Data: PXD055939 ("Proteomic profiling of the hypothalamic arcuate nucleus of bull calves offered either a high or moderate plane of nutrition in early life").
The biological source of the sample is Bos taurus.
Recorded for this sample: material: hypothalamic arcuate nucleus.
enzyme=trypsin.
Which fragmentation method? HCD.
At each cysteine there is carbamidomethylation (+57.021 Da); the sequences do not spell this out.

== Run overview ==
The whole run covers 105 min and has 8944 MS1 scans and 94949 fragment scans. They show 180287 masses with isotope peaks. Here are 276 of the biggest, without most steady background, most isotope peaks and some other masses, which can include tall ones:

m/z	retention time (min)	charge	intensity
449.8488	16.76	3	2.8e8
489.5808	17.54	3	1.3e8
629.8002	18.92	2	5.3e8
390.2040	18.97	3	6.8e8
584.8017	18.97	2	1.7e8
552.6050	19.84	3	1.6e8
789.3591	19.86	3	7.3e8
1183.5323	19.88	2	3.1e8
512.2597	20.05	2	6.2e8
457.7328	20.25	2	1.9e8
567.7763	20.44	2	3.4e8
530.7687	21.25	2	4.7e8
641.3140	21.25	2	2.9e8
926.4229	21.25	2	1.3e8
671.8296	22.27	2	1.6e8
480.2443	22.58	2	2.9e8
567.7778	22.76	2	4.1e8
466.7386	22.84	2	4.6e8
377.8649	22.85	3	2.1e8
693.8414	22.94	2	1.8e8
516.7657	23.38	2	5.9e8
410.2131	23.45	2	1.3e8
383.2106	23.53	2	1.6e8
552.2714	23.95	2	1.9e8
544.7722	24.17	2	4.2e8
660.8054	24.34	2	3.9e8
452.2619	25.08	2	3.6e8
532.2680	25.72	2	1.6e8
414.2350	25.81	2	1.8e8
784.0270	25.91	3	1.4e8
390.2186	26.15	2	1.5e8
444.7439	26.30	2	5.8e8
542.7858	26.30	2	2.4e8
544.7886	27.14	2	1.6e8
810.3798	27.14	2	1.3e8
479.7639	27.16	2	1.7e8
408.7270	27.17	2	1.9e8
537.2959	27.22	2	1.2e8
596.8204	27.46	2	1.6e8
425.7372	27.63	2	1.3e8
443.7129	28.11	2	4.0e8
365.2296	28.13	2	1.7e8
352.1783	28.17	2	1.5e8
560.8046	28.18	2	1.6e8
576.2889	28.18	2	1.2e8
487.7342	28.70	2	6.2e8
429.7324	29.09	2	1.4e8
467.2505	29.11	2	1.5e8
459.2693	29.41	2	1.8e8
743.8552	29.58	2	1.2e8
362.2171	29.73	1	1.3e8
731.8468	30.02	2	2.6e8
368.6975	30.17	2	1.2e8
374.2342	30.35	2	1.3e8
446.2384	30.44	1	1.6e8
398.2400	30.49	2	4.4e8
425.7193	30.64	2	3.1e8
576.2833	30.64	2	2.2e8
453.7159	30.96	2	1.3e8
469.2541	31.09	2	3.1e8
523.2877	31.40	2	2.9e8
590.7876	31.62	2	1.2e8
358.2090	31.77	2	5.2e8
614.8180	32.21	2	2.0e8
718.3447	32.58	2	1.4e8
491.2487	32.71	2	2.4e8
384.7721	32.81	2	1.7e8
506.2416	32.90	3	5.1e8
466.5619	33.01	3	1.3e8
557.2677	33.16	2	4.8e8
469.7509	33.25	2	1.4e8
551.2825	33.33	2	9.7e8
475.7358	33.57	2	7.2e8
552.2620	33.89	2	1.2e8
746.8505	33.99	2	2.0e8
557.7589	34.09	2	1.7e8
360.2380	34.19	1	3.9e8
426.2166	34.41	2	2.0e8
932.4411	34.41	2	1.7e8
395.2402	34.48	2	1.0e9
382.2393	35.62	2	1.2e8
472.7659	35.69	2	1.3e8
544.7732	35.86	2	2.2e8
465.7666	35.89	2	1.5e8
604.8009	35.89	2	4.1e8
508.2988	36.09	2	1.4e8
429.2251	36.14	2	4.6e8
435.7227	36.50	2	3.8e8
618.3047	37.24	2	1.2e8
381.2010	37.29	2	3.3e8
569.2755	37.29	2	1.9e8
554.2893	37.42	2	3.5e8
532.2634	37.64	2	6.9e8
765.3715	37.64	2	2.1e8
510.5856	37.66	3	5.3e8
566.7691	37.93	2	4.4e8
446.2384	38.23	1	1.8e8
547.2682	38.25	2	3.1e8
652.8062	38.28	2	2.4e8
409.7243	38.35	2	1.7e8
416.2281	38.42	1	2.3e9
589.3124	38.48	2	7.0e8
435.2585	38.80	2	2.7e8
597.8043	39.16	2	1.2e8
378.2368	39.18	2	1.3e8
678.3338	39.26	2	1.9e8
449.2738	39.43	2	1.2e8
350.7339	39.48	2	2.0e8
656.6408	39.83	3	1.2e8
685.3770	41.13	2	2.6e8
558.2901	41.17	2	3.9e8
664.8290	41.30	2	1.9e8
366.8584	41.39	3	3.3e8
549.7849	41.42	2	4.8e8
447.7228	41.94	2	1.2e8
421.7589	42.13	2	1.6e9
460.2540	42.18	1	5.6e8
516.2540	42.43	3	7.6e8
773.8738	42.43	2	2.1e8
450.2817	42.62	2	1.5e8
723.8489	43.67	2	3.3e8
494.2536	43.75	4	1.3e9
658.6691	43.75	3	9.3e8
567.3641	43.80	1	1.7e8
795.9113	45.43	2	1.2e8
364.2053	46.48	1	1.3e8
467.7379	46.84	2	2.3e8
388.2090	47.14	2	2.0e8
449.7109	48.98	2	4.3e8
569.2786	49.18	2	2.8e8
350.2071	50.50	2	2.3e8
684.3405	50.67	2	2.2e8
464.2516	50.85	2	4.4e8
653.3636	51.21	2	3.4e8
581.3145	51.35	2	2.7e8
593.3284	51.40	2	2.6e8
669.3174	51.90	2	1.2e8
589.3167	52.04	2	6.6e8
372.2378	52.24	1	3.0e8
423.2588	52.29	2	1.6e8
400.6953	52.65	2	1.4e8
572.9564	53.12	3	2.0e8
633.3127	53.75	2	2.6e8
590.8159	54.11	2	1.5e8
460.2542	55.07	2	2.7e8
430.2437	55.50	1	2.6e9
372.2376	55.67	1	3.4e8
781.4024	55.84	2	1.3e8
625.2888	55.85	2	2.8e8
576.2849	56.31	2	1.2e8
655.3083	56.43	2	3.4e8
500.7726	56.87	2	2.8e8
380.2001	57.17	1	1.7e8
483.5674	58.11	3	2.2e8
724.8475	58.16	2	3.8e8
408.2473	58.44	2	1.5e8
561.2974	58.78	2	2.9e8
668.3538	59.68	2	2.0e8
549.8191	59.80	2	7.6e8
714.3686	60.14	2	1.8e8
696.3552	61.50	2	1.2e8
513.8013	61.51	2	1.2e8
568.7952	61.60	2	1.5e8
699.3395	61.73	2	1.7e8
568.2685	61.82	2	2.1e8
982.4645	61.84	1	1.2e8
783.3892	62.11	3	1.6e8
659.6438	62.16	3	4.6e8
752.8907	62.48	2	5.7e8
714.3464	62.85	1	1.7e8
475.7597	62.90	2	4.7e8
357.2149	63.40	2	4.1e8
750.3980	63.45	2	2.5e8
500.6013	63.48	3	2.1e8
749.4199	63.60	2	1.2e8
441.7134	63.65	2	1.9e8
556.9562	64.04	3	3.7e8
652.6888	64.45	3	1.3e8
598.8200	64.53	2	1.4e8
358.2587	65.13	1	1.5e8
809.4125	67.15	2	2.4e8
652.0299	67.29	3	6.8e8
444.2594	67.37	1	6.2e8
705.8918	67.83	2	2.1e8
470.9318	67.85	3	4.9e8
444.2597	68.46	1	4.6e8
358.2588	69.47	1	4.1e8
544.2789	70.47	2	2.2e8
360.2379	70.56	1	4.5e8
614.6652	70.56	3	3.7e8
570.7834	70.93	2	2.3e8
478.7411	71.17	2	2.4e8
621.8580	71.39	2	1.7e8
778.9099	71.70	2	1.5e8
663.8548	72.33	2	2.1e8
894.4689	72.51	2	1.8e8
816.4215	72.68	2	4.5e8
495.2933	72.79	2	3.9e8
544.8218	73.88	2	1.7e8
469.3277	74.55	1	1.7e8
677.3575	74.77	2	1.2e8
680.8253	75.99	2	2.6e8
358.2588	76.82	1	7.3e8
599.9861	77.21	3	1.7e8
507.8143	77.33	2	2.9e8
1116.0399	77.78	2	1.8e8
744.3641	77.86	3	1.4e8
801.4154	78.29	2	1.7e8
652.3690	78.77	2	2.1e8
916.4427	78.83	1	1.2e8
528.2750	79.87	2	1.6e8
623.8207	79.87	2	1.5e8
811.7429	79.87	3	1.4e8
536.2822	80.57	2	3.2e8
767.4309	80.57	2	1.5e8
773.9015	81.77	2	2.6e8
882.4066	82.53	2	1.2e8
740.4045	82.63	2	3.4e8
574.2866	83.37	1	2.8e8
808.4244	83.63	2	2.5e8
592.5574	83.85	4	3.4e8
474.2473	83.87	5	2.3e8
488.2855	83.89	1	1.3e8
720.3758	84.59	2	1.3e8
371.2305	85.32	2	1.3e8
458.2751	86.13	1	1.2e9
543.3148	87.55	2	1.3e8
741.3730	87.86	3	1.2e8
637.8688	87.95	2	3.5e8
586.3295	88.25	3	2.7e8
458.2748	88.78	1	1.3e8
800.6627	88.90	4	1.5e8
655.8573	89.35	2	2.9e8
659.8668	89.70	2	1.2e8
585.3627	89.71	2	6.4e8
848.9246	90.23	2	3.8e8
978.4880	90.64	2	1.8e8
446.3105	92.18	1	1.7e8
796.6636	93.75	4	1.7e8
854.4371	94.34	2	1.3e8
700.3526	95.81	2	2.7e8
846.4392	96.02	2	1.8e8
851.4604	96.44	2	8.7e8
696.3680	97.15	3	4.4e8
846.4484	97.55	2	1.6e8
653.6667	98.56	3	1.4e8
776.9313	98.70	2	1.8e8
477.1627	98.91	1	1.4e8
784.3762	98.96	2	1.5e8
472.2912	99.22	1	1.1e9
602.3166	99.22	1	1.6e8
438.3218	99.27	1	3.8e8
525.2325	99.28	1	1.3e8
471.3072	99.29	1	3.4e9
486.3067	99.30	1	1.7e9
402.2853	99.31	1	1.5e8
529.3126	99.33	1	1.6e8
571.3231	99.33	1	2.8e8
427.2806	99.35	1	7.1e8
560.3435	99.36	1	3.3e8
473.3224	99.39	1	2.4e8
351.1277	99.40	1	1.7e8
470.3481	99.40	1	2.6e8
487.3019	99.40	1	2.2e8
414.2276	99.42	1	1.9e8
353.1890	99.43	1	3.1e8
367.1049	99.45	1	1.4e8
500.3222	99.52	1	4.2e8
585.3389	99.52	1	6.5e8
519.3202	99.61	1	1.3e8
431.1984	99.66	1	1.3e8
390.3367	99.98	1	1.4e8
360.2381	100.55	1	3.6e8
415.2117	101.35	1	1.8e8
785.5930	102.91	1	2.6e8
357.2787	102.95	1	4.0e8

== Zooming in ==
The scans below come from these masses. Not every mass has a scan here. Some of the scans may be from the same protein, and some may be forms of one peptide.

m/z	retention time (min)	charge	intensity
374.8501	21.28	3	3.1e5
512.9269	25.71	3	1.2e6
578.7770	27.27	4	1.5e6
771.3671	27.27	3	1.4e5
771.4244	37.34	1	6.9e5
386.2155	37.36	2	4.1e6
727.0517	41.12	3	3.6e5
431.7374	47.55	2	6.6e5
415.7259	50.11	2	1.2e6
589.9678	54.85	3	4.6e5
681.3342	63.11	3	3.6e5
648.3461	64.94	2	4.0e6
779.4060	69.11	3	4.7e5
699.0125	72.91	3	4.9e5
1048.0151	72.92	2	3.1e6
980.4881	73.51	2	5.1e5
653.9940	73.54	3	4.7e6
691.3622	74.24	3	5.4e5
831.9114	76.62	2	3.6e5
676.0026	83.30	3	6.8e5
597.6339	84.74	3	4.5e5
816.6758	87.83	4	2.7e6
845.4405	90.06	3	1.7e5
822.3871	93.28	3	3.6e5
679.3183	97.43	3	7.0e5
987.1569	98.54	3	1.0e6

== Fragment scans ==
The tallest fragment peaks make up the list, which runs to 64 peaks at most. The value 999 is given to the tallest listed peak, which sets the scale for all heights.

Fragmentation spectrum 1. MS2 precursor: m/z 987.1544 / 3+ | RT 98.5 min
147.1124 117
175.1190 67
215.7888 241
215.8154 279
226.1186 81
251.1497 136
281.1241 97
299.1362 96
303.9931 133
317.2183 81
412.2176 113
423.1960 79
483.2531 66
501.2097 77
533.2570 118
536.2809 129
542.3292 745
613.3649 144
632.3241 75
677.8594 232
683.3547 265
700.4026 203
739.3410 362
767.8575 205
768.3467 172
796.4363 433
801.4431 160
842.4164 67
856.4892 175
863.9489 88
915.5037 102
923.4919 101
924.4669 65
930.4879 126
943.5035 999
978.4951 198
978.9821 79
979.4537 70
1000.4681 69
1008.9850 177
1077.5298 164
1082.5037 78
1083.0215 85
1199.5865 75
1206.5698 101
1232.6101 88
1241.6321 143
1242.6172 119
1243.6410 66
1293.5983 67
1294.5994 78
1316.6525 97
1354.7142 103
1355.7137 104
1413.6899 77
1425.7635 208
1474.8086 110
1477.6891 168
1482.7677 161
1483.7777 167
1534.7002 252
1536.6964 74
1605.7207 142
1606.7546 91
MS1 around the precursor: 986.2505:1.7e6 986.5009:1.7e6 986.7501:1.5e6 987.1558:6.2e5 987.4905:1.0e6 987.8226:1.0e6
Annotated peaks: 147.11 = y1, 317.22 = y3, 542.33 = y5, 613.36 = y6, 700.40 = y7, 801.44 = y8, 930.49 = y9, 1077.53 = y10, 1206.57 = y11, 1293.60 = y12, 1477.69 = y14, 739.34 = y14 2+, 1534.70 = y15, 767.86 = y15 2+, 1605.72 = y16, 1008.99 = y20 2+, 1082.50 = y21 2+, 423.20 = b4, 536.28 = b5, 683.35 = b6, 796.44 = b7, 943.50 = b8, 1241.63 = b11, 1354.71 = b12, 677.86 = b12 2+, 1425.76 = b13, 1482.77 = b14, 1413.69 = y14-CH4SO, 1000.47 = y20-NH3 2+, 1316.65 = y25-H2O 2+, 915.50 = a8, 226.12 = PQ internal, 281.12 = PSN-H2O internal, 299.14 = PSN internal, 412.22 = PSNL internal, 483.25 = PSNLA internal, 1294.60 = y12 M+1, 1355.71 = b12 M+1, 1483.78 = b14 M+1
Peptide matches: {"HGDLLFLFPSNLAGPSSEM(ox)ETSAPQGLK": "very high"}
Protein: NPL4 homolog, ubiquitin recognition factor (NPLOC4, F1N7U2)

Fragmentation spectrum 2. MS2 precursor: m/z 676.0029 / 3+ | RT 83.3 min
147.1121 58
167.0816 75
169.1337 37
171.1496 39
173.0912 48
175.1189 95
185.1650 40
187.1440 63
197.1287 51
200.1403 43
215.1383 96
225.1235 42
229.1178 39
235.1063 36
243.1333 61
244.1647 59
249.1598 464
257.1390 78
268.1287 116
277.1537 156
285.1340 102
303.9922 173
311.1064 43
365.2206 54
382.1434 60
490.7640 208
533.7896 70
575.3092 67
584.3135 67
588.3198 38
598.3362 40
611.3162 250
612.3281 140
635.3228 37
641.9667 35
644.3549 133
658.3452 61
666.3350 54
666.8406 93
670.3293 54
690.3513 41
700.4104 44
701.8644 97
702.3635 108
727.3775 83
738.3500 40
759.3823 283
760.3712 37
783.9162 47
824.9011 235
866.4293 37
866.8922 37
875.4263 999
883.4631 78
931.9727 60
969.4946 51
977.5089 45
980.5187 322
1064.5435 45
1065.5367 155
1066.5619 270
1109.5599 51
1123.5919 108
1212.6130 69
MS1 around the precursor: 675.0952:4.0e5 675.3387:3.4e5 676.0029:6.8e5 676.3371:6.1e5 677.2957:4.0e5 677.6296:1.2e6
Annotated peaks: 175.12 = y1, 644.35 = y11 2+, 701.86 = y12 2+, 759.38 = y13 2+, 824.90 = y14 2+, 875.43 = y15 2+, 931.97 = y16 2+, 277.15 = b2, 249.16 = a2, 670.33 = p-NH3 3+, 702.36 = y12 2+ M+1
Peptide matches: {"YLTMDDLTTAVEENRVR": "high"}
Protein: Branched-chain-amino-acid aminotransferase (BCAT1, A0AAA9SX45)

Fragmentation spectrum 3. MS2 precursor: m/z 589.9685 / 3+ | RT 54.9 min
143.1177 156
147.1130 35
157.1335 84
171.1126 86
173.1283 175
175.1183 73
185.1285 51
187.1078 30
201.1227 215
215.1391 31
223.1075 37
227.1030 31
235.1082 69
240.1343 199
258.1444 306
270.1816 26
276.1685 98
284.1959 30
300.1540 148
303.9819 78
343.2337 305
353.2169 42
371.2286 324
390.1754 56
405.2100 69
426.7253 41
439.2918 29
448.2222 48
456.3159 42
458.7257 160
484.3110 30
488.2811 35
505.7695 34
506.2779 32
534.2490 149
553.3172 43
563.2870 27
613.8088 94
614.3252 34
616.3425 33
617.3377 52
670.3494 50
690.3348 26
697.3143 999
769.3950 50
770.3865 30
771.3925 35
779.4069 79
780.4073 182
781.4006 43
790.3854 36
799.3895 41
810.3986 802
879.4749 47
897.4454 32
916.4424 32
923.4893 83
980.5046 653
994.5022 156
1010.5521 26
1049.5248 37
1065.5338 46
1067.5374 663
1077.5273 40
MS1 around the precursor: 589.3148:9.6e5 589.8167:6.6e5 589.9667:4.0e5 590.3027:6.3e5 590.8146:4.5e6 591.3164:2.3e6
Annotated peaks: 175.12 = y1, 553.32 = y4, 769.40 = y6, 897.45 = y7, 505.77 = y8 2+, 563.29 = y9 2+, 613.81 = y10 2+, 670.35 = y11 2+, 799.39 = y13 2+, 171.11 = b2, 300.15 = b3, 790.39 = y13-H2O 2+, 143.12 = a2
Peptide matches: {"AVEELTDLQTDHQLR": "high"}
Protein: Cilia- and flagella-associated protein 418 (CFAP418, E1BC52)
Likely interfering peptide: ISGLIYEETR (2+), giving 201.12 = b2, 258.14 = b3, 371.23 = b4, 405.21 = y3, 484.31 = b5, 534.25 = y4, 697.31 = y5, 810.40 = y6, 980.50 = y8, 1067.54 = y9

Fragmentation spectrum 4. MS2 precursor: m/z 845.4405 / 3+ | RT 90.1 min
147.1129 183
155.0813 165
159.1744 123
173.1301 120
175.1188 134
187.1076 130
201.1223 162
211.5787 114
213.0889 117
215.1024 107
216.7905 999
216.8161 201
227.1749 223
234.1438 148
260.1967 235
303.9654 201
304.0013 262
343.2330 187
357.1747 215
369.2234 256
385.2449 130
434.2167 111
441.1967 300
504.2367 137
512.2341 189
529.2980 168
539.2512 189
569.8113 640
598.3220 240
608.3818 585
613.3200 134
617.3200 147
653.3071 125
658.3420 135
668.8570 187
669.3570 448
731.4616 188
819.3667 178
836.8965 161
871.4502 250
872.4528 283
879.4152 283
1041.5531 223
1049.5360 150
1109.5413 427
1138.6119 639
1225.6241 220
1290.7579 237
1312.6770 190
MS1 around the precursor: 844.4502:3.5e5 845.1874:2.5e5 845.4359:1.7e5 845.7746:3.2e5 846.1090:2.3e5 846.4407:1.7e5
Annotated peaks: 147.11 = y1, 260.20 = y2, 529.30 = y5, 658.34 = y6, 871.45 = y8, 1041.55 = y10, 1138.61 = y11, 569.81 = y11 2+, 613.32 = y12 2+, 1312.68 = y13, 357.17 = b4, 598.32 = b6, 669.36 = b7, 1109.54 = b11, 441.20 = PDLD internal
Peptide matches: {"IGGEIQAPDLDISSPGINVEGPDIK": "very high"}
Protein: AHNAK nucleoprotein (AHNAK, A0A3Q1NE82)

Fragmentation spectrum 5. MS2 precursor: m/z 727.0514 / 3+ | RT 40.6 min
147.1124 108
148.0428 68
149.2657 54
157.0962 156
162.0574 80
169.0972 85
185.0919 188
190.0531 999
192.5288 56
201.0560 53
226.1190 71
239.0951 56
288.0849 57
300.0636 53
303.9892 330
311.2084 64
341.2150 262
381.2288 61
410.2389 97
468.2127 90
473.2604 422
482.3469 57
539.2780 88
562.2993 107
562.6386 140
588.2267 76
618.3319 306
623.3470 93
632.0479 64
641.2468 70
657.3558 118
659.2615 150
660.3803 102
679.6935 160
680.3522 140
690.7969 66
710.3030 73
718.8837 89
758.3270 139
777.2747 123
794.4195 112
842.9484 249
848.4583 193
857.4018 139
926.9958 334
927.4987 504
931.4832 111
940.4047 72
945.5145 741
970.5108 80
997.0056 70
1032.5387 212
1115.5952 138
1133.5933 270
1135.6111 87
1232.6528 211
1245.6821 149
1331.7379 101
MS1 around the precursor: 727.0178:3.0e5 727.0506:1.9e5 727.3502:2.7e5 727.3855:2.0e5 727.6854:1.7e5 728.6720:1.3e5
Annotated peaks: 147.11 = y1, 341.22 = y3, 1245.68 = y12, 623.35 = y12 2+, 794.42 = y16 2+, 842.95 = y17 2+, 927.00 = y19 2+, 970.51 = y20 2+, 679.69 = y21 3+, 927.50 = y19 2+ M+1
Peptide matches: {"AAPSPAPAEAAPPKPGEAEVPPK": "high"}
Protein: BAG family molecular chaperone regulator 3 (BAG3, F1MIU2)

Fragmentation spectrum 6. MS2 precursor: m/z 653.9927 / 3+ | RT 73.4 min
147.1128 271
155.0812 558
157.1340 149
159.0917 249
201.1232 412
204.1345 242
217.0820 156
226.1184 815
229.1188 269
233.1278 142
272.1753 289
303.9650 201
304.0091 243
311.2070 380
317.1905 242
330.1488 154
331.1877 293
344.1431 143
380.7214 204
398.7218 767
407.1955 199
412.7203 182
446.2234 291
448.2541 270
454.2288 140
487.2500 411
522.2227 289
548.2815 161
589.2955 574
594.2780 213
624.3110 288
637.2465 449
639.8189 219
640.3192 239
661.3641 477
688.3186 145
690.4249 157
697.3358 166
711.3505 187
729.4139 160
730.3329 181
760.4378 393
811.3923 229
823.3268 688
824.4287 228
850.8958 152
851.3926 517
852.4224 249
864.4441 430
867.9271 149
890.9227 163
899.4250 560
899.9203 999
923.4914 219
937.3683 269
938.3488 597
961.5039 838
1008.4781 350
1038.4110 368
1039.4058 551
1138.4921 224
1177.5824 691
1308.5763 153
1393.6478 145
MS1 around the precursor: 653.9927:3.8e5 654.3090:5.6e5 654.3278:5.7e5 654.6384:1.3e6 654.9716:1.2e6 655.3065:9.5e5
Annotated peaks: 147.11 = y1, 204.13 = y2, 487.25 = y5, 624.31 = y6, 852.42 = y8, 1177.58 = y11, 589.30 = y11 2+, 639.82 = y12 2+, 1393.65 = y13, 697.34 = y13 2+, 811.39 = y15 2+, 867.93 = y16 2+, 155.08 = b2, 226.12 = b3, 454.23 = b5, 344.14 = DID internal, 640.32 = y12 2+ M+1
Peptide matches: {"GPALDIDTPDIDIHGPEGK": "very high"}
Protein: AHNAK nucleoprotein (AHNAK, A0A3Q1NE82)

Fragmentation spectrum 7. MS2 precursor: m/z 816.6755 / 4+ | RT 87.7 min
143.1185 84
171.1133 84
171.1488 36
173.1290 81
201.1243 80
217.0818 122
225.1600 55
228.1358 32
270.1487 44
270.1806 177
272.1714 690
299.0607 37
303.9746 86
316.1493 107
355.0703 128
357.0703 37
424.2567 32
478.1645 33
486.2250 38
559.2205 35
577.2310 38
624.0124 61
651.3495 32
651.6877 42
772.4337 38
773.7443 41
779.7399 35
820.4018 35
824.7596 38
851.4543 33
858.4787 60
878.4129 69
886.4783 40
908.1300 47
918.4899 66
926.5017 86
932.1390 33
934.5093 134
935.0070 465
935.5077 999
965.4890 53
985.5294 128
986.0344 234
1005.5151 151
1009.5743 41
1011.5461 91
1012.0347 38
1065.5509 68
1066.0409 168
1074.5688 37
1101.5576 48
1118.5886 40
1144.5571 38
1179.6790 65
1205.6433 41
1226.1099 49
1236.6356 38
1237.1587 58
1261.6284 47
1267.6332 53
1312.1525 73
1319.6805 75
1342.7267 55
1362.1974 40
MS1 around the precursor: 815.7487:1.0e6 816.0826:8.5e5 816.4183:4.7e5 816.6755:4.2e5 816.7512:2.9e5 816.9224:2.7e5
Annotated peaks: no ion series assigned
Peptide matches: no reliable match

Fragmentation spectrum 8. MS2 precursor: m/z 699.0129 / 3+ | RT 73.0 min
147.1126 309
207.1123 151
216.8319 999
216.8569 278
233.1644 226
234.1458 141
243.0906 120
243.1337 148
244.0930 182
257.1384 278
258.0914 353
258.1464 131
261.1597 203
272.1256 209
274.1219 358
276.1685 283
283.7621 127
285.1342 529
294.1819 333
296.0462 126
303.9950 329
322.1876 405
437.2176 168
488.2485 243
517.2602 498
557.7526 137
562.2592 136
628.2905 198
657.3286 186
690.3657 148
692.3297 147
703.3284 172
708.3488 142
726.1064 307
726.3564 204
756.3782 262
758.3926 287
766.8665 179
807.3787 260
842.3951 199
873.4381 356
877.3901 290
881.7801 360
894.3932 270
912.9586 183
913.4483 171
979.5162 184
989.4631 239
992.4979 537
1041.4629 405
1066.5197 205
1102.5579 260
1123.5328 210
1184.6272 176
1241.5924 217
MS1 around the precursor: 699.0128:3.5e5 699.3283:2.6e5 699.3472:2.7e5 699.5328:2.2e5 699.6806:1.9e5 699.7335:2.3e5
Annotated peaks: 147.11 = y1, 234.15 = y2, 517.26 = y5, 758.39 = y7, 873.44 = y8, 437.22 = y8 2+, 1241.59 = y12, 272.13 = b3, 1123.53 = b12, 628.29 = y6-NH3
Peptide matches: {"GDVPSVGLEGPDVDLQGPESK": "high"}
Protein: AHNAK nucleoprotein (AHNAK, A0A3Q1NE82)

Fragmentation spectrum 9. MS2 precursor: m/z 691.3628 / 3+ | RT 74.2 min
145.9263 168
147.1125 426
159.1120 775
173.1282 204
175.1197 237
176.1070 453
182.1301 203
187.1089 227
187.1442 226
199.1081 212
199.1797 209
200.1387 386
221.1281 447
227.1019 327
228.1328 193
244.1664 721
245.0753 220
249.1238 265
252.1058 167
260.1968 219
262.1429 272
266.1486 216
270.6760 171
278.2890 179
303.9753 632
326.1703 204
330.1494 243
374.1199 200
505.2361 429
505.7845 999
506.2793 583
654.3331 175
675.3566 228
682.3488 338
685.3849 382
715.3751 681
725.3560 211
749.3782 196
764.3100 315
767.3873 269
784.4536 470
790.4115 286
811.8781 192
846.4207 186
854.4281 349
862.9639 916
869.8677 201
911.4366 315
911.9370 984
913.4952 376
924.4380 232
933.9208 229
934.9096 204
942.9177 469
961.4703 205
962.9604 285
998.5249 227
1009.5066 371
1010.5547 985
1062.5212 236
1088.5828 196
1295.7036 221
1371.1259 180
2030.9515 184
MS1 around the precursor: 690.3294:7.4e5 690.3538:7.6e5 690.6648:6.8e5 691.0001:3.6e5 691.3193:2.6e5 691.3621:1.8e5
Annotated peaks: 147.11 = y1, 244.17 = y2, 685.38 = y6, 784.45 = y7, 913.50 = y8, 1010.55 = y9, 505.78 = y9 2+, 1295.70 = y12, 862.96 = y16 2+, 1062.52 = b10, 330.15 = b3-H2O, 998.52 = b10-CH4SO, 173.13 = a2, 326.17 = EVP internal
Peptide matches: {"ISM(ox)PGFKGEVPEVDVNLPK": "high"}
Protein: AHNAK nucleoprotein (AHNAK, A0A3Q1NE82)

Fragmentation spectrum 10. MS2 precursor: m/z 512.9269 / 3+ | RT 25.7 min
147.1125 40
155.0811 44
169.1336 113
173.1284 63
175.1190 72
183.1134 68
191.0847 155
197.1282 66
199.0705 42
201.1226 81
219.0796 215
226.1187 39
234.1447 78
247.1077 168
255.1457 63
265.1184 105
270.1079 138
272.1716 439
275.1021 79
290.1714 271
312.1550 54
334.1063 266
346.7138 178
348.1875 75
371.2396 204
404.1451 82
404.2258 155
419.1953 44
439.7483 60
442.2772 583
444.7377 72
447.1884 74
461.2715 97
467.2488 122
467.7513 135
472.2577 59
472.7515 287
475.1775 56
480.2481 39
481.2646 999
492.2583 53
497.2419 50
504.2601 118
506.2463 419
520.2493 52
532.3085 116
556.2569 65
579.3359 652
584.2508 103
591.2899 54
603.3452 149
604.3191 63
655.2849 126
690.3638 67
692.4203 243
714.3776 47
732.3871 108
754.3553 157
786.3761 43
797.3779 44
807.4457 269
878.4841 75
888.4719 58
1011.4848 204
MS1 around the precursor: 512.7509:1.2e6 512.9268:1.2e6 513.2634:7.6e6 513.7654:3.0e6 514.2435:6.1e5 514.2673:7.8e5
Annotated peaks: 147.11 = y1, 234.14 = y2, 786.38 = y7, 1011.48 = y9, 506.25 = y9 2+, 201.12 = b2, 497.24 = y9-H2O 2+, 183.11 = b2-H2O, 312.16 = b3-H2O, 173.13 = a2
Peptide matches: {"LSEPVPQTNAHESK": "high"}
Protein: 1-phosphatidylinositol 4,5-bisphosphate phosphodiesterase gamma-1 (PLCG1, P08487)
Likely interfering peptide: M(ox)ADLHAVPR (2+), giving 175.12 = y1, 219.08 = b2, 272.17 = y2, 334.11 = b3, 371.24 = y3, 442.28 = y4, 447.19 = b4, 579.34 = y5, 584.25 = b5, 655.28 = b6, 692.42 = y6, 754.36 = b7, 807.45 = y7, 878.48 = y8

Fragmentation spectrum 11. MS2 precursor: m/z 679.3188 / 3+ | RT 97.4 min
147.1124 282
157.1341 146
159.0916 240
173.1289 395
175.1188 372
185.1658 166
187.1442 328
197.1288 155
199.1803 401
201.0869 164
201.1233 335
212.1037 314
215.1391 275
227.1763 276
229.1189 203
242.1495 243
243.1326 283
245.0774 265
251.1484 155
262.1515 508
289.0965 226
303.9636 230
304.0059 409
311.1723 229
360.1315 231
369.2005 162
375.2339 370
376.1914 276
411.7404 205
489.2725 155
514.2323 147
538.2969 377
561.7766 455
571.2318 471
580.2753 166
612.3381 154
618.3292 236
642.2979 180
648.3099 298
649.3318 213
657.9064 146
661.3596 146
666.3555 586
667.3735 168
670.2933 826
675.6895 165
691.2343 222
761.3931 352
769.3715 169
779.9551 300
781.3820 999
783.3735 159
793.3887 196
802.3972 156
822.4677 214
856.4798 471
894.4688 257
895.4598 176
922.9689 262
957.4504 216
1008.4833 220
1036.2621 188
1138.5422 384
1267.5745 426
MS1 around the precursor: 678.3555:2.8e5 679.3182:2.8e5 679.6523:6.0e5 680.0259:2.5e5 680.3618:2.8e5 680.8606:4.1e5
Annotated peaks: 175.12 = y1, 262.15 = y2, 375.23 = y3, 538.30 = y4, 666.36 = y5, 781.38 = y6, 894.47 = y7, 1138.54 = y9, 1267.57 = y10, 289.10 = b3, 360.13 = b4, 571.23 = b6, 670.29 = b7, 769.37 = b8, 649.33 = y5-NH3, 642.30 = a7, 311.17 = PNV internal
Peptide matches: {"ACGAPNVVEDEIDQYLSR": "very high"}
Protein: NPL4 homolog, ubiquitin recognition factor (NPLOC4, F1N7U2)

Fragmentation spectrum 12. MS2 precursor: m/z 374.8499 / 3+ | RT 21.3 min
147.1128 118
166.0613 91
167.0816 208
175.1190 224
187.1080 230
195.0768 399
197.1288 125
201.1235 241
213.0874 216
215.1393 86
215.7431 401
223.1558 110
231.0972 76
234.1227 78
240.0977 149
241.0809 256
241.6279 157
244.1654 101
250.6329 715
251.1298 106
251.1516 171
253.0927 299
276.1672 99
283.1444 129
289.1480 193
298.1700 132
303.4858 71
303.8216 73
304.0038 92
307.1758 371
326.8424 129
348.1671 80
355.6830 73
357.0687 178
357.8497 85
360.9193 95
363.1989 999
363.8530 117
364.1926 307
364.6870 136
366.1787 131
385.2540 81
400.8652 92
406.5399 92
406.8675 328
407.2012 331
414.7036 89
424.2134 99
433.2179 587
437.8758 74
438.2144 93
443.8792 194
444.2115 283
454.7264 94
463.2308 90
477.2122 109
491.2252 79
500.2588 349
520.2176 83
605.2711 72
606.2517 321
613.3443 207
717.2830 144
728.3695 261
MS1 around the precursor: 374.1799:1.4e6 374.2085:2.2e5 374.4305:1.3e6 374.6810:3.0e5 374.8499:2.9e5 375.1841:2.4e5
Annotated peaks: 147.11 = y1, 454.73 = y7 2+, 303.49 = y7 3+, 187.11 = a2, 303.82 = y7 3+ M+1
Peptide matches: {"DVHLVDHCK": "high"}
Protein: Protein O-glucosyltransferase 1 (POGLUT1, Q5E9Q1)
Likely interfering peptide: EEQELHDIHSTR (4+), giving 175.12 = y1, 276.17 = y2, 363.20 = y3, 500.26 = y4, 613.34 = y5, 728.37 = y6

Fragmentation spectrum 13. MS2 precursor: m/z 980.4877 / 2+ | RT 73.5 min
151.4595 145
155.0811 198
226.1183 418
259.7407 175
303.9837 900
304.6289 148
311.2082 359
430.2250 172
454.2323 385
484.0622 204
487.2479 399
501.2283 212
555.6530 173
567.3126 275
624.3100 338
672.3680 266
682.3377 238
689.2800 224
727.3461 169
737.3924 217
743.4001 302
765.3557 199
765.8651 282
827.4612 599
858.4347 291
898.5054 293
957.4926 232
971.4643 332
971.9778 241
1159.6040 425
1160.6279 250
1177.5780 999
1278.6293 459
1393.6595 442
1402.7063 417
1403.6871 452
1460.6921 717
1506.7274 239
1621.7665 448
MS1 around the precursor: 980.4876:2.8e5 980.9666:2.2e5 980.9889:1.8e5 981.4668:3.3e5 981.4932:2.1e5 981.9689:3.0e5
The same neutral mass as scan 6, in a different charge state and at about the same time. The peaks in common include scan 6's b2, b3, b5, y5, y6, y11 and y13.
Annotated peaks: 430.23 = y4, 487.25 = y5, 624.31 = y6, 737.39 = y7, 1177.58 = y11, 1278.63 = y12, 1393.66 = y13, 1506.73 = y14, 1621.77 = y15, 155.08 = b2, 226.12 = b3, 454.23 = b5, 567.31 = b6, 682.34 = b7, 765.87 = b15 2+, 971.46 = p-H2O 2+, 971.98 = p-NH3 2+
Peptide matches: {"GPALDIDTPDIDIHGPEGK": "very high"}
Protein: AHNAK nucleoprotein (AHNAK, A0A3Q1NE82)
Likely interfering peptide: DATNVGDEGGFAPNILENK (2+), giving 501.23 = b5, 827.46 = y7, 1159.60 = y11, 1460.69 = y14

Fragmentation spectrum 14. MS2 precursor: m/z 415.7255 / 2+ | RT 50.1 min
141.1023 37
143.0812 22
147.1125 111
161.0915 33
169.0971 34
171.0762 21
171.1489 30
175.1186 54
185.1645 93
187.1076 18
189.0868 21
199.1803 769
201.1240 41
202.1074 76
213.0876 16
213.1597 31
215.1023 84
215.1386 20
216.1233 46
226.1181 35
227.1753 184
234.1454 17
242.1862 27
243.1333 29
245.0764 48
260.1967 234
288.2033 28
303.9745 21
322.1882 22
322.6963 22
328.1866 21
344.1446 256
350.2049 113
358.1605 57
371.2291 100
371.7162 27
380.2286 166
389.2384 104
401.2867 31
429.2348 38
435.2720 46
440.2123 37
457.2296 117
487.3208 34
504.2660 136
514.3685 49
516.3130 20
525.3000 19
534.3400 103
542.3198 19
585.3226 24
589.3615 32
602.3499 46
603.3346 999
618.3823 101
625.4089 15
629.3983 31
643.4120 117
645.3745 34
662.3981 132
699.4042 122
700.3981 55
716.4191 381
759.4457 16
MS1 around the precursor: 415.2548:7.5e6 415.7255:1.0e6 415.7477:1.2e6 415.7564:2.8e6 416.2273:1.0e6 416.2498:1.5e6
Annotated peaks: 147.11 = y1, 260.20 = y2, 487.32 = y4, 602.35 = y5, 699.40 = y6, 350.20 = y6 2+, 242.19 = y2-H2O, 585.32 = y5-NH3
Peptide matches: {"MPDINIK": "high"}
Protein: AHNAK nucleoprotein (AHNAK, A0A3Q1NE82)
Likely interfering peptide: APQVLFR (2+), giving 169.10 = b2, 175.12 = y1, 322.19 = y2, 435.27 = y3, 534.34 = y4, 662.40 = y5, 759.45 = y6

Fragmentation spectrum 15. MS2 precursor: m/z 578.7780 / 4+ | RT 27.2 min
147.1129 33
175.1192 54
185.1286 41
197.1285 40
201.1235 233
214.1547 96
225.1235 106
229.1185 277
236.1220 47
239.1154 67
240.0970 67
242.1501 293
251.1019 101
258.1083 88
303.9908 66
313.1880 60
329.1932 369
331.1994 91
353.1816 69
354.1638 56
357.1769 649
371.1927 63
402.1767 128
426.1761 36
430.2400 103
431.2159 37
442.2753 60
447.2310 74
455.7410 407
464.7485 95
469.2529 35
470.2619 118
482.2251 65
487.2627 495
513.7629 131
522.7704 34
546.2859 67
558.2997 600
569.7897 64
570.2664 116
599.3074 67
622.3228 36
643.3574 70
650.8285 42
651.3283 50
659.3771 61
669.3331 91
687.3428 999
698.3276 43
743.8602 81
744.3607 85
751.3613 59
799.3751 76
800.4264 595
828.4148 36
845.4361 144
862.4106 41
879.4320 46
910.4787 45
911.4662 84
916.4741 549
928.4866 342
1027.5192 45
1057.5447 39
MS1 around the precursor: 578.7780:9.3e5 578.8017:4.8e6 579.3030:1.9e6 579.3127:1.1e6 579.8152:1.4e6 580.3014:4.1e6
Annotated peaks: 147.11 = y1, 447.23 = y3, 643.36 = y5, 650.83 = y10 2+, 743.86 = y12 2+, 239.12 = b2, 402.18 = b3, 570.27 = b5, 698.33 = b6, 799.38 = y13-NH3 2+, 651.33 = y10 2+ M+1, 744.36 = y12 2+ M+1
Peptide matches: {"THYPAQQGEYQTHQPVYHK": "high"}
Protein: BAG family molecular chaperone regulator 3 (BAG3, F1MIU2)
Likely interfering peptide: VEQIEAGTPGR (2+), giving 175.12 = y1, 229.12 = b2, 329.19 = y3, 357.18 = b3, 430.24 = y4, 470.26 = b4, 487.26 = y5, 558.30 = y6, 599.31 = b5, 687.34 = y7, 800.43 = y8, 828.41 = b8, 928.49 = y9

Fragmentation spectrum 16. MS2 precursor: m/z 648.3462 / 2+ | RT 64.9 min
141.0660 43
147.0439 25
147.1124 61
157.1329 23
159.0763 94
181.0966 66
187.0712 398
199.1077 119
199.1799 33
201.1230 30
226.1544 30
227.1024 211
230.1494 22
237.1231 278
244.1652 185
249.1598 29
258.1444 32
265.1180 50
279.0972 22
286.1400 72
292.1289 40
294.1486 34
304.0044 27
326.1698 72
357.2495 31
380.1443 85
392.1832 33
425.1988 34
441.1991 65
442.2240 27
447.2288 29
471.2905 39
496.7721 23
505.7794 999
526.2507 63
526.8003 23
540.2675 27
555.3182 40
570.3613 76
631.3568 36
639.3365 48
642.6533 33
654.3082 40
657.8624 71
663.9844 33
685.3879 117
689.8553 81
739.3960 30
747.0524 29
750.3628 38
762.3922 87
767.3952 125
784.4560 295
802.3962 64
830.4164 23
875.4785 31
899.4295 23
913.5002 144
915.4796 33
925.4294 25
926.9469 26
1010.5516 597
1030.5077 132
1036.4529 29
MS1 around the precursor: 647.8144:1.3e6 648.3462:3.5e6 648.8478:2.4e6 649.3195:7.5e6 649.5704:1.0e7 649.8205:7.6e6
Against scan 9, the neutral mass is about 776.39 Da lighter. Shared peaks include that scan's y1, y2, y6, y7, y8, y9 and y9 2+. Moved by the same mass: that scan's b10 to 286.14 (b3 here).
Annotated peaks: 147.11 = y1, 244.17 = y2, 357.25 = y3, 471.29 = y4, 570.36 = y5, 685.39 = y6, 784.46 = y7, 913.50 = y8, 1010.55 = y9, 505.78 = y9 2+, 555.32 = y10 2+, 187.07 = b2, 286.14 = b3, 226.15 = y2-H2O, 496.77 = y9-H2O 2+, 159.08 = a2, 258.14 = a3, 639.34 = p-H2O 2+, 199.11 = PE-CO internal, 227.10 = PE internal, 326.17 = EVP internal, 441.20 = PEVD internal, 540.27 = PEVDV internal, 654.31 = PEVDVN internal
Peptide matches: {"GEVPEVDVNLPK": "very high"}
Protein: AHNAK nucleoprotein (AHNAK, A0A3Q1NE82)

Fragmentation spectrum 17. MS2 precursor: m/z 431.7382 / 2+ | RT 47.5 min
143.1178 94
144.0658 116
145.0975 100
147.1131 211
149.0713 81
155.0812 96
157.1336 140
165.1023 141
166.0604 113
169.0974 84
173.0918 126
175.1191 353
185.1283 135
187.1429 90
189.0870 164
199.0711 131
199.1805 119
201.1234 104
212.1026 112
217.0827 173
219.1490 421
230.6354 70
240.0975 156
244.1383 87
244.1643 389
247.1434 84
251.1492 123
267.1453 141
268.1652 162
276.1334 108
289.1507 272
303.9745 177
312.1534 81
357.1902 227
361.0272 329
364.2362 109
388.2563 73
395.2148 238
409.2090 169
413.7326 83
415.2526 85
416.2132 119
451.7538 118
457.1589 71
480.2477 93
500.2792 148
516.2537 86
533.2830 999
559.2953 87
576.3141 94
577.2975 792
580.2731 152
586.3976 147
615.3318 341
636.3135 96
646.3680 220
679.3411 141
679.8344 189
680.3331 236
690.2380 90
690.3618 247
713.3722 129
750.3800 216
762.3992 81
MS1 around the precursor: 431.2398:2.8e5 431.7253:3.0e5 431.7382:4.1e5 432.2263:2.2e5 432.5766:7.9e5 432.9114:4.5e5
Annotated peaks: 147.11 = y1, 409.21 = y3, 480.25 = y4, 577.30 = y5, 289.15 = y5 2+, 173.09 = b2, 155.08 = b2-H2O, 268.17 = b3-H2O, 145.10 = a2
Peptide matches: {"ATLPAFDK": "very high"}
Protein: Branched-chain-amino-acid aminotransferase (BCAT1, A0AAA9SX45)

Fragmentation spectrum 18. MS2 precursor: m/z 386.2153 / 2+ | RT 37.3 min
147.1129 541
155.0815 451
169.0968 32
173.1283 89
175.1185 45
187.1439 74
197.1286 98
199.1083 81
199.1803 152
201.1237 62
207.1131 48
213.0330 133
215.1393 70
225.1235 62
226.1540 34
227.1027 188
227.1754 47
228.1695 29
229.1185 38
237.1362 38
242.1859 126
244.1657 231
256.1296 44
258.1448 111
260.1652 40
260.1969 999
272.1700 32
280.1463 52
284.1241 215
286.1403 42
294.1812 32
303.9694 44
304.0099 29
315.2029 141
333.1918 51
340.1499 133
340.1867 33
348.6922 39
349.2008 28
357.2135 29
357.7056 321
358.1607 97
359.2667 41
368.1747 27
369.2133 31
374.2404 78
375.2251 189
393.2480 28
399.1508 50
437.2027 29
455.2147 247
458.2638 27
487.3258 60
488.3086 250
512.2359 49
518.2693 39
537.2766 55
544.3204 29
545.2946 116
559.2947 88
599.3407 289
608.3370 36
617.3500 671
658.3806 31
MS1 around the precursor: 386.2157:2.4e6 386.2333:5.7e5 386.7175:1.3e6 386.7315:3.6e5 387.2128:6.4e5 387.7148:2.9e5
Annotated peaks: 147.11 = y1, 260.20 = y2, 375.23 = y3, 488.31 = y4, 617.35 = y5, 357.71 = y6 2+, 155.08 = b2, 284.12 = b3, 512.24 = b5, 242.19 = y2-H2O, 357.21 = y3-H2O, 599.34 = y5-H2O, 256.13 = a3, 199.11 = PE-CO internal, 201.12 = ID-CO internal, 227.10 = PE internal, 229.12 = ID internal, 340.15 = EID-H2O internal, 340.19 = PEI internal, 358.16 = EID internal, 455.21 = PEID internal
Peptide matches: {"GPEIDLK": "very high"}
Protein: AHNAK nucleoprotein (AHNAK, A0A3Q1NE82)

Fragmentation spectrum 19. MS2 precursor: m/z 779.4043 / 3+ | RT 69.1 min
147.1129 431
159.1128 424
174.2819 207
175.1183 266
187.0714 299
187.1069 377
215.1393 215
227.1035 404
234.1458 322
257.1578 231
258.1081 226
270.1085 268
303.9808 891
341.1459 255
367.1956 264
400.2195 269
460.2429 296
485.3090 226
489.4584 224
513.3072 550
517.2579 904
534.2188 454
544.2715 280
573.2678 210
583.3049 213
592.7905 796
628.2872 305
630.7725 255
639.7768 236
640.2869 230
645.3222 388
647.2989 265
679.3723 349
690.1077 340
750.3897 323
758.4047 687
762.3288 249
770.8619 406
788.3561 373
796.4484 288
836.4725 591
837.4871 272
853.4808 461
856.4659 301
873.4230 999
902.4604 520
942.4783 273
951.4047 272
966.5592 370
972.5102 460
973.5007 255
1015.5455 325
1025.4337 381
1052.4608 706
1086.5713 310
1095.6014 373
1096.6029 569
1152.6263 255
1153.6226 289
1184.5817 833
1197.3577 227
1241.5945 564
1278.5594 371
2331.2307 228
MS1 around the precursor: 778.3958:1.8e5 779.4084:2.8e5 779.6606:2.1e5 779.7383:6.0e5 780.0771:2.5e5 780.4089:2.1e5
Compared with scan 8, this peptide measures about 241.17 Da heavier. Recurring here: that scan's y1, y2, y5, y7, y8 and y12. Moved by the same mass: scan 8's b3 to 513.31 (b5 here).
Annotated peaks: 147.11 = y1, 234.15 = y2, 460.24 = y4, 517.26 = y5, 645.32 = y6, 758.40 = y7, 873.42 = y8, 972.51 = y9, 544.27 = y10 2+, 1184.58 = y11, 592.79 = y11 2+, 1241.59 = y12, 513.31 = b5, 257.16 = b5 2+, 796.45 = b8, 853.48 = b9, 966.56 = b10, 1095.60 = b11, 1152.63 = b12, 628.29 = y6-NH3, 679.37 = b7-H2O, 485.31 = a5, 159.11 = SV-CO internal, 187.07 = EG internal, 187.11 = SV internal, 227.10 = PE internal, 270.11 = GPD internal, 400.22 = KGDV internal, 583.30 = PSVGLE internal, 1153.62 = b12 M+1
Peptide matches: {"IKGDVPSVGLEGPDVDLQGPESK": "very high"}
Protein: AHNAK nucleoprotein (AHNAK, A0A3Q1NE82)

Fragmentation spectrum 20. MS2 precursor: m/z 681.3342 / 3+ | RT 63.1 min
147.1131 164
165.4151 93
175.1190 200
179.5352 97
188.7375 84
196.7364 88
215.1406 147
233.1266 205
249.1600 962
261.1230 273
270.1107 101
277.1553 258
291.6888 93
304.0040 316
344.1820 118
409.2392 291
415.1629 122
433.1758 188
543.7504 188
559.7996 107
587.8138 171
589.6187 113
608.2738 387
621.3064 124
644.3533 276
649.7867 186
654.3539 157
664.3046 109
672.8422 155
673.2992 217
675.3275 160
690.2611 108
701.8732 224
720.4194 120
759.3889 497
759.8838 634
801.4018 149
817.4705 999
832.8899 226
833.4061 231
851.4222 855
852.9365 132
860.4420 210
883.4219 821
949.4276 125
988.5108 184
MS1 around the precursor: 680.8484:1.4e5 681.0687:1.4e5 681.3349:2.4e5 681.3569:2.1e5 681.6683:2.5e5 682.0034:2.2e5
Against scan 2, the neutral mass is about 15.99 Da heavier. Shared peaks include that scan's b2, y1, y11 2+, y12 2+ and y13 2+. Moved by the same mass, divided by the ion's charge: that scan's y14 2+ to 832.89, y15 2+ to 883.42.
Annotated peaks: 175.12 = y1, 587.81 = y10 2+, 644.35 = y11 2+, 701.87 = y12 2+, 759.39 = y13 2+, 832.89 = y14 2+, 883.42 = y15 2+, 277.16 = b2, 851.42 = y15-CH4SO 2+, 249.16 = a2, 675.33 = p-H2O 3+, 759.88 = y13 2+ M+1
Peptide matches: {"YLTM(ox)DDLTTAVEENRVR": "high"}
Protein: Branched-chain-amino-acid aminotransferase (BCAT1, A0AAA9SX45)

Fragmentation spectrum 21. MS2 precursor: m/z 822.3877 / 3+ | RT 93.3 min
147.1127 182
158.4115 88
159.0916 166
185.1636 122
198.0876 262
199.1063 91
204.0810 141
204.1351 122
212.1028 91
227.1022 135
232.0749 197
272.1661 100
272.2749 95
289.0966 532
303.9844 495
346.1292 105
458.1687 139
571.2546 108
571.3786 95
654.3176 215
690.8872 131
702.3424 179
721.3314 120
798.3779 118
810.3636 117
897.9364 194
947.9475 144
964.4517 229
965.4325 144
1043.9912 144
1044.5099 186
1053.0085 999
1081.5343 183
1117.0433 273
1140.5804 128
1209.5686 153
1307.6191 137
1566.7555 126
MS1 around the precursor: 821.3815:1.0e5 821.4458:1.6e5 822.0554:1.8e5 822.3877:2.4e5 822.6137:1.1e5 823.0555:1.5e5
Annotated peaks: 147.11 = y1, 204.14 = y2, 1209.57 = y10, 1566.76 = y13, 897.94 = y15 2+, 1053.01 = y18 2+, 1117.04 = y20 2+, 798.38 = y21 3+, 232.07 = b2, 289.10 = b3, 1043.99 = y18-H2O 2+, 1044.51 = y18-NH3 2+, 204.08 = a2, 212.10 = PN internal
Peptide matches: {"ACGAPNVVEDEIDQYLSRQDGK via the M+1 peak": "high"}
Protein: NPL4 homolog, ubiquitin recognition factor (NPLOC4, F1N7U2)

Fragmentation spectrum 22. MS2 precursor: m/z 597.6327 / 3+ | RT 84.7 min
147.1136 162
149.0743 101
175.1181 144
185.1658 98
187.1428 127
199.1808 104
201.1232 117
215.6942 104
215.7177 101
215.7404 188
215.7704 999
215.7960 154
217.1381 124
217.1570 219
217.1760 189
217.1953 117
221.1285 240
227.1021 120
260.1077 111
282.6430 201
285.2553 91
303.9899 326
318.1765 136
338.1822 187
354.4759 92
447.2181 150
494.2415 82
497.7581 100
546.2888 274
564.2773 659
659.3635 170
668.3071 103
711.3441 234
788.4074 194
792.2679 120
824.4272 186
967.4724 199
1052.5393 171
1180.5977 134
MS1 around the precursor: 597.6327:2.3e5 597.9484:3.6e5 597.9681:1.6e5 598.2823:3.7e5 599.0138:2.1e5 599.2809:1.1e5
Annotated peaks: 175.12 = y1, 338.18 = y2, 564.28 = y4, 282.64 = y4 2+, 711.34 = y5, 824.43 = y6, 1052.54 = y8, 1180.60 = y9, 260.11 = b2, 967.47 = b8
Peptide matches: {"MQLTHQLDLFPEYR": "very high"}
Protein: TP53RK binding protein (TPRKB, A0ABI0NLU8)

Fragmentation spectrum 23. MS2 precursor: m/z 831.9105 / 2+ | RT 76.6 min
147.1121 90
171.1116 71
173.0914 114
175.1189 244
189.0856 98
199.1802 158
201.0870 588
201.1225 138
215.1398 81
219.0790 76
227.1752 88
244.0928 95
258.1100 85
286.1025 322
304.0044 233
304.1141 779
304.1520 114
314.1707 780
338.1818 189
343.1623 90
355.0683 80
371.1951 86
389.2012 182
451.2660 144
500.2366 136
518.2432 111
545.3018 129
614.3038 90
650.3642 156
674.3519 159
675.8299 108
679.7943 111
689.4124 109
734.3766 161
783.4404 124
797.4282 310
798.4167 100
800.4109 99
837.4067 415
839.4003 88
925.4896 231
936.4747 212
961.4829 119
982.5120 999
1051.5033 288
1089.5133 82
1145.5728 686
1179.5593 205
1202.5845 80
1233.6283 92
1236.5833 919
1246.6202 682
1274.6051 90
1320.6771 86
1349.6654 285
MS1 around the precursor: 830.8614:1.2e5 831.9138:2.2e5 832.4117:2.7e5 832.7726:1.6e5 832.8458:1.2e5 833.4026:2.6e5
Annotated peaks: 175.12 = y1, 338.18 = y2, 451.27 = y3, 650.36 = y5, 797.43 = y6, 925.49 = y7, 982.51 = y8, 1145.57 = y9, 1246.62 = y10, 189.09 = b2, 304.11 = b3, 518.24 = b5, 286.10 = b3-H2O, 500.24 = b5-H2O, 215.14 = IT internal
Peptide matches: {"TSDITYGQFAQLYR": "very high"}
Protein: 1-phosphatidylinositol 4,5-bisphosphate phosphodiesterase gamma-1 (PLCG1, P08487)

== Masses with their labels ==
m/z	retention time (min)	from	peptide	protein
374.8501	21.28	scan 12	DVHLVDHCK	POGLUT1
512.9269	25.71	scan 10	LSEPVPQTNAHESK	PLCG1
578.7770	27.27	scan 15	THYPAQQGEYQTHQPVYHK	BAG3
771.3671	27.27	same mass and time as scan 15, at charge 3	THYPAQQGEYQTHQPVYHK	BAG3
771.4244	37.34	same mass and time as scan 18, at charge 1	GPEIDLK	AHNAK
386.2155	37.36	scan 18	GPEIDLK	AHNAK
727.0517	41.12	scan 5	AAPSPAPAEAAPPKPGEAEVPPK	BAG3
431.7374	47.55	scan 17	ATLPAFDK	BCAT1
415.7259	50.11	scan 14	MPDINIK	AHNAK
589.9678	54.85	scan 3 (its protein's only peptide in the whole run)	AVEELTDLQTDHQLR	CFAP418 (rests on one peptide)
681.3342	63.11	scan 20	YLTM(ox)DDLTTAVEENRVR	BCAT1
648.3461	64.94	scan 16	GEVPEVDVNLPK	AHNAK
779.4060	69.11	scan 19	IKGDVPSVGLEGPDVDLQGPESK	AHNAK
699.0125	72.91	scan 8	GDVPSVGLEGPDVDLQGPESK	AHNAK
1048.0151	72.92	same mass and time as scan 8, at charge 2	GDVPSVGLEGPDVDLQGPESK	AHNAK
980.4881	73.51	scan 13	GPALDIDTPDIDIHGPEGK	AHNAK
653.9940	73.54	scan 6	GPALDIDTPDIDIHGPEGK	AHNAK
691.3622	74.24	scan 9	ISM(ox)PGFKGEVPEVDVNLPK	AHNAK
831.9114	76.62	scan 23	TSDITYGQFAQLYR	PLCG1
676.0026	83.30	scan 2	YLTMDDLTTAVEENRVR	BCAT1
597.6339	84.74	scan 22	MQLTHQLDLFPEYR	TPRKB
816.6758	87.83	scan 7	unassigned	-
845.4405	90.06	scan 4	IGGEIQAPDLDISSPGINVEGPDIK	AHNAK
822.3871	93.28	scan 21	ACGAPNVVEDEIDQYLSRQDGK via the M+1 peak	NPLOC4
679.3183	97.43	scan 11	ACGAPNVVEDEIDQYLSR	NPLOC4
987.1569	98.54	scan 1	HGDLLFLFPSNLAGPSSEM(ox)ETSAPQGLK	NPLOC4

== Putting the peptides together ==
- Scans 1, 11 and 21: 3 peptides of NPL4 homolog, ubiquitin recognition factor (NPLOC4, F1N7U2). These scans cover residues 114-163 of its 651 residues.
- Scans 2, 17 and 20: 2 peptides of Branched-chain-amino-acid aminotransferase (BCAT1, A0AAA9SX45). These scans cover residues 197-204 and 380-396 of its 456 residues.
- Scans 4, 6, 8, 9, 13, 14, 16, 18 and 19: 8 peptides of AHNAK nucleoprotein (AHNAK, A0A3Q1NE82). These scans cover residues 2662-2668, 2954-2972, 3329-3335, 4299-4317, 4857-4881 and 4952-4974 of its 5640 residues.
- Scans 5 and 15: 2 peptides of BAG family molecular chaperone regulator 3 (BAG3, F1MIU2). These scans cover residues 234-252 and 409-431 of its 585 residues.
- Scans 10 and 23: 2 peptides of 1-phosphatidylinositol 4,5-bisphosphate phosphodiesterase gamma-1 (PLCG1, P08487). These scans cover residues 205-218 and 653-666 of its 1291 residues.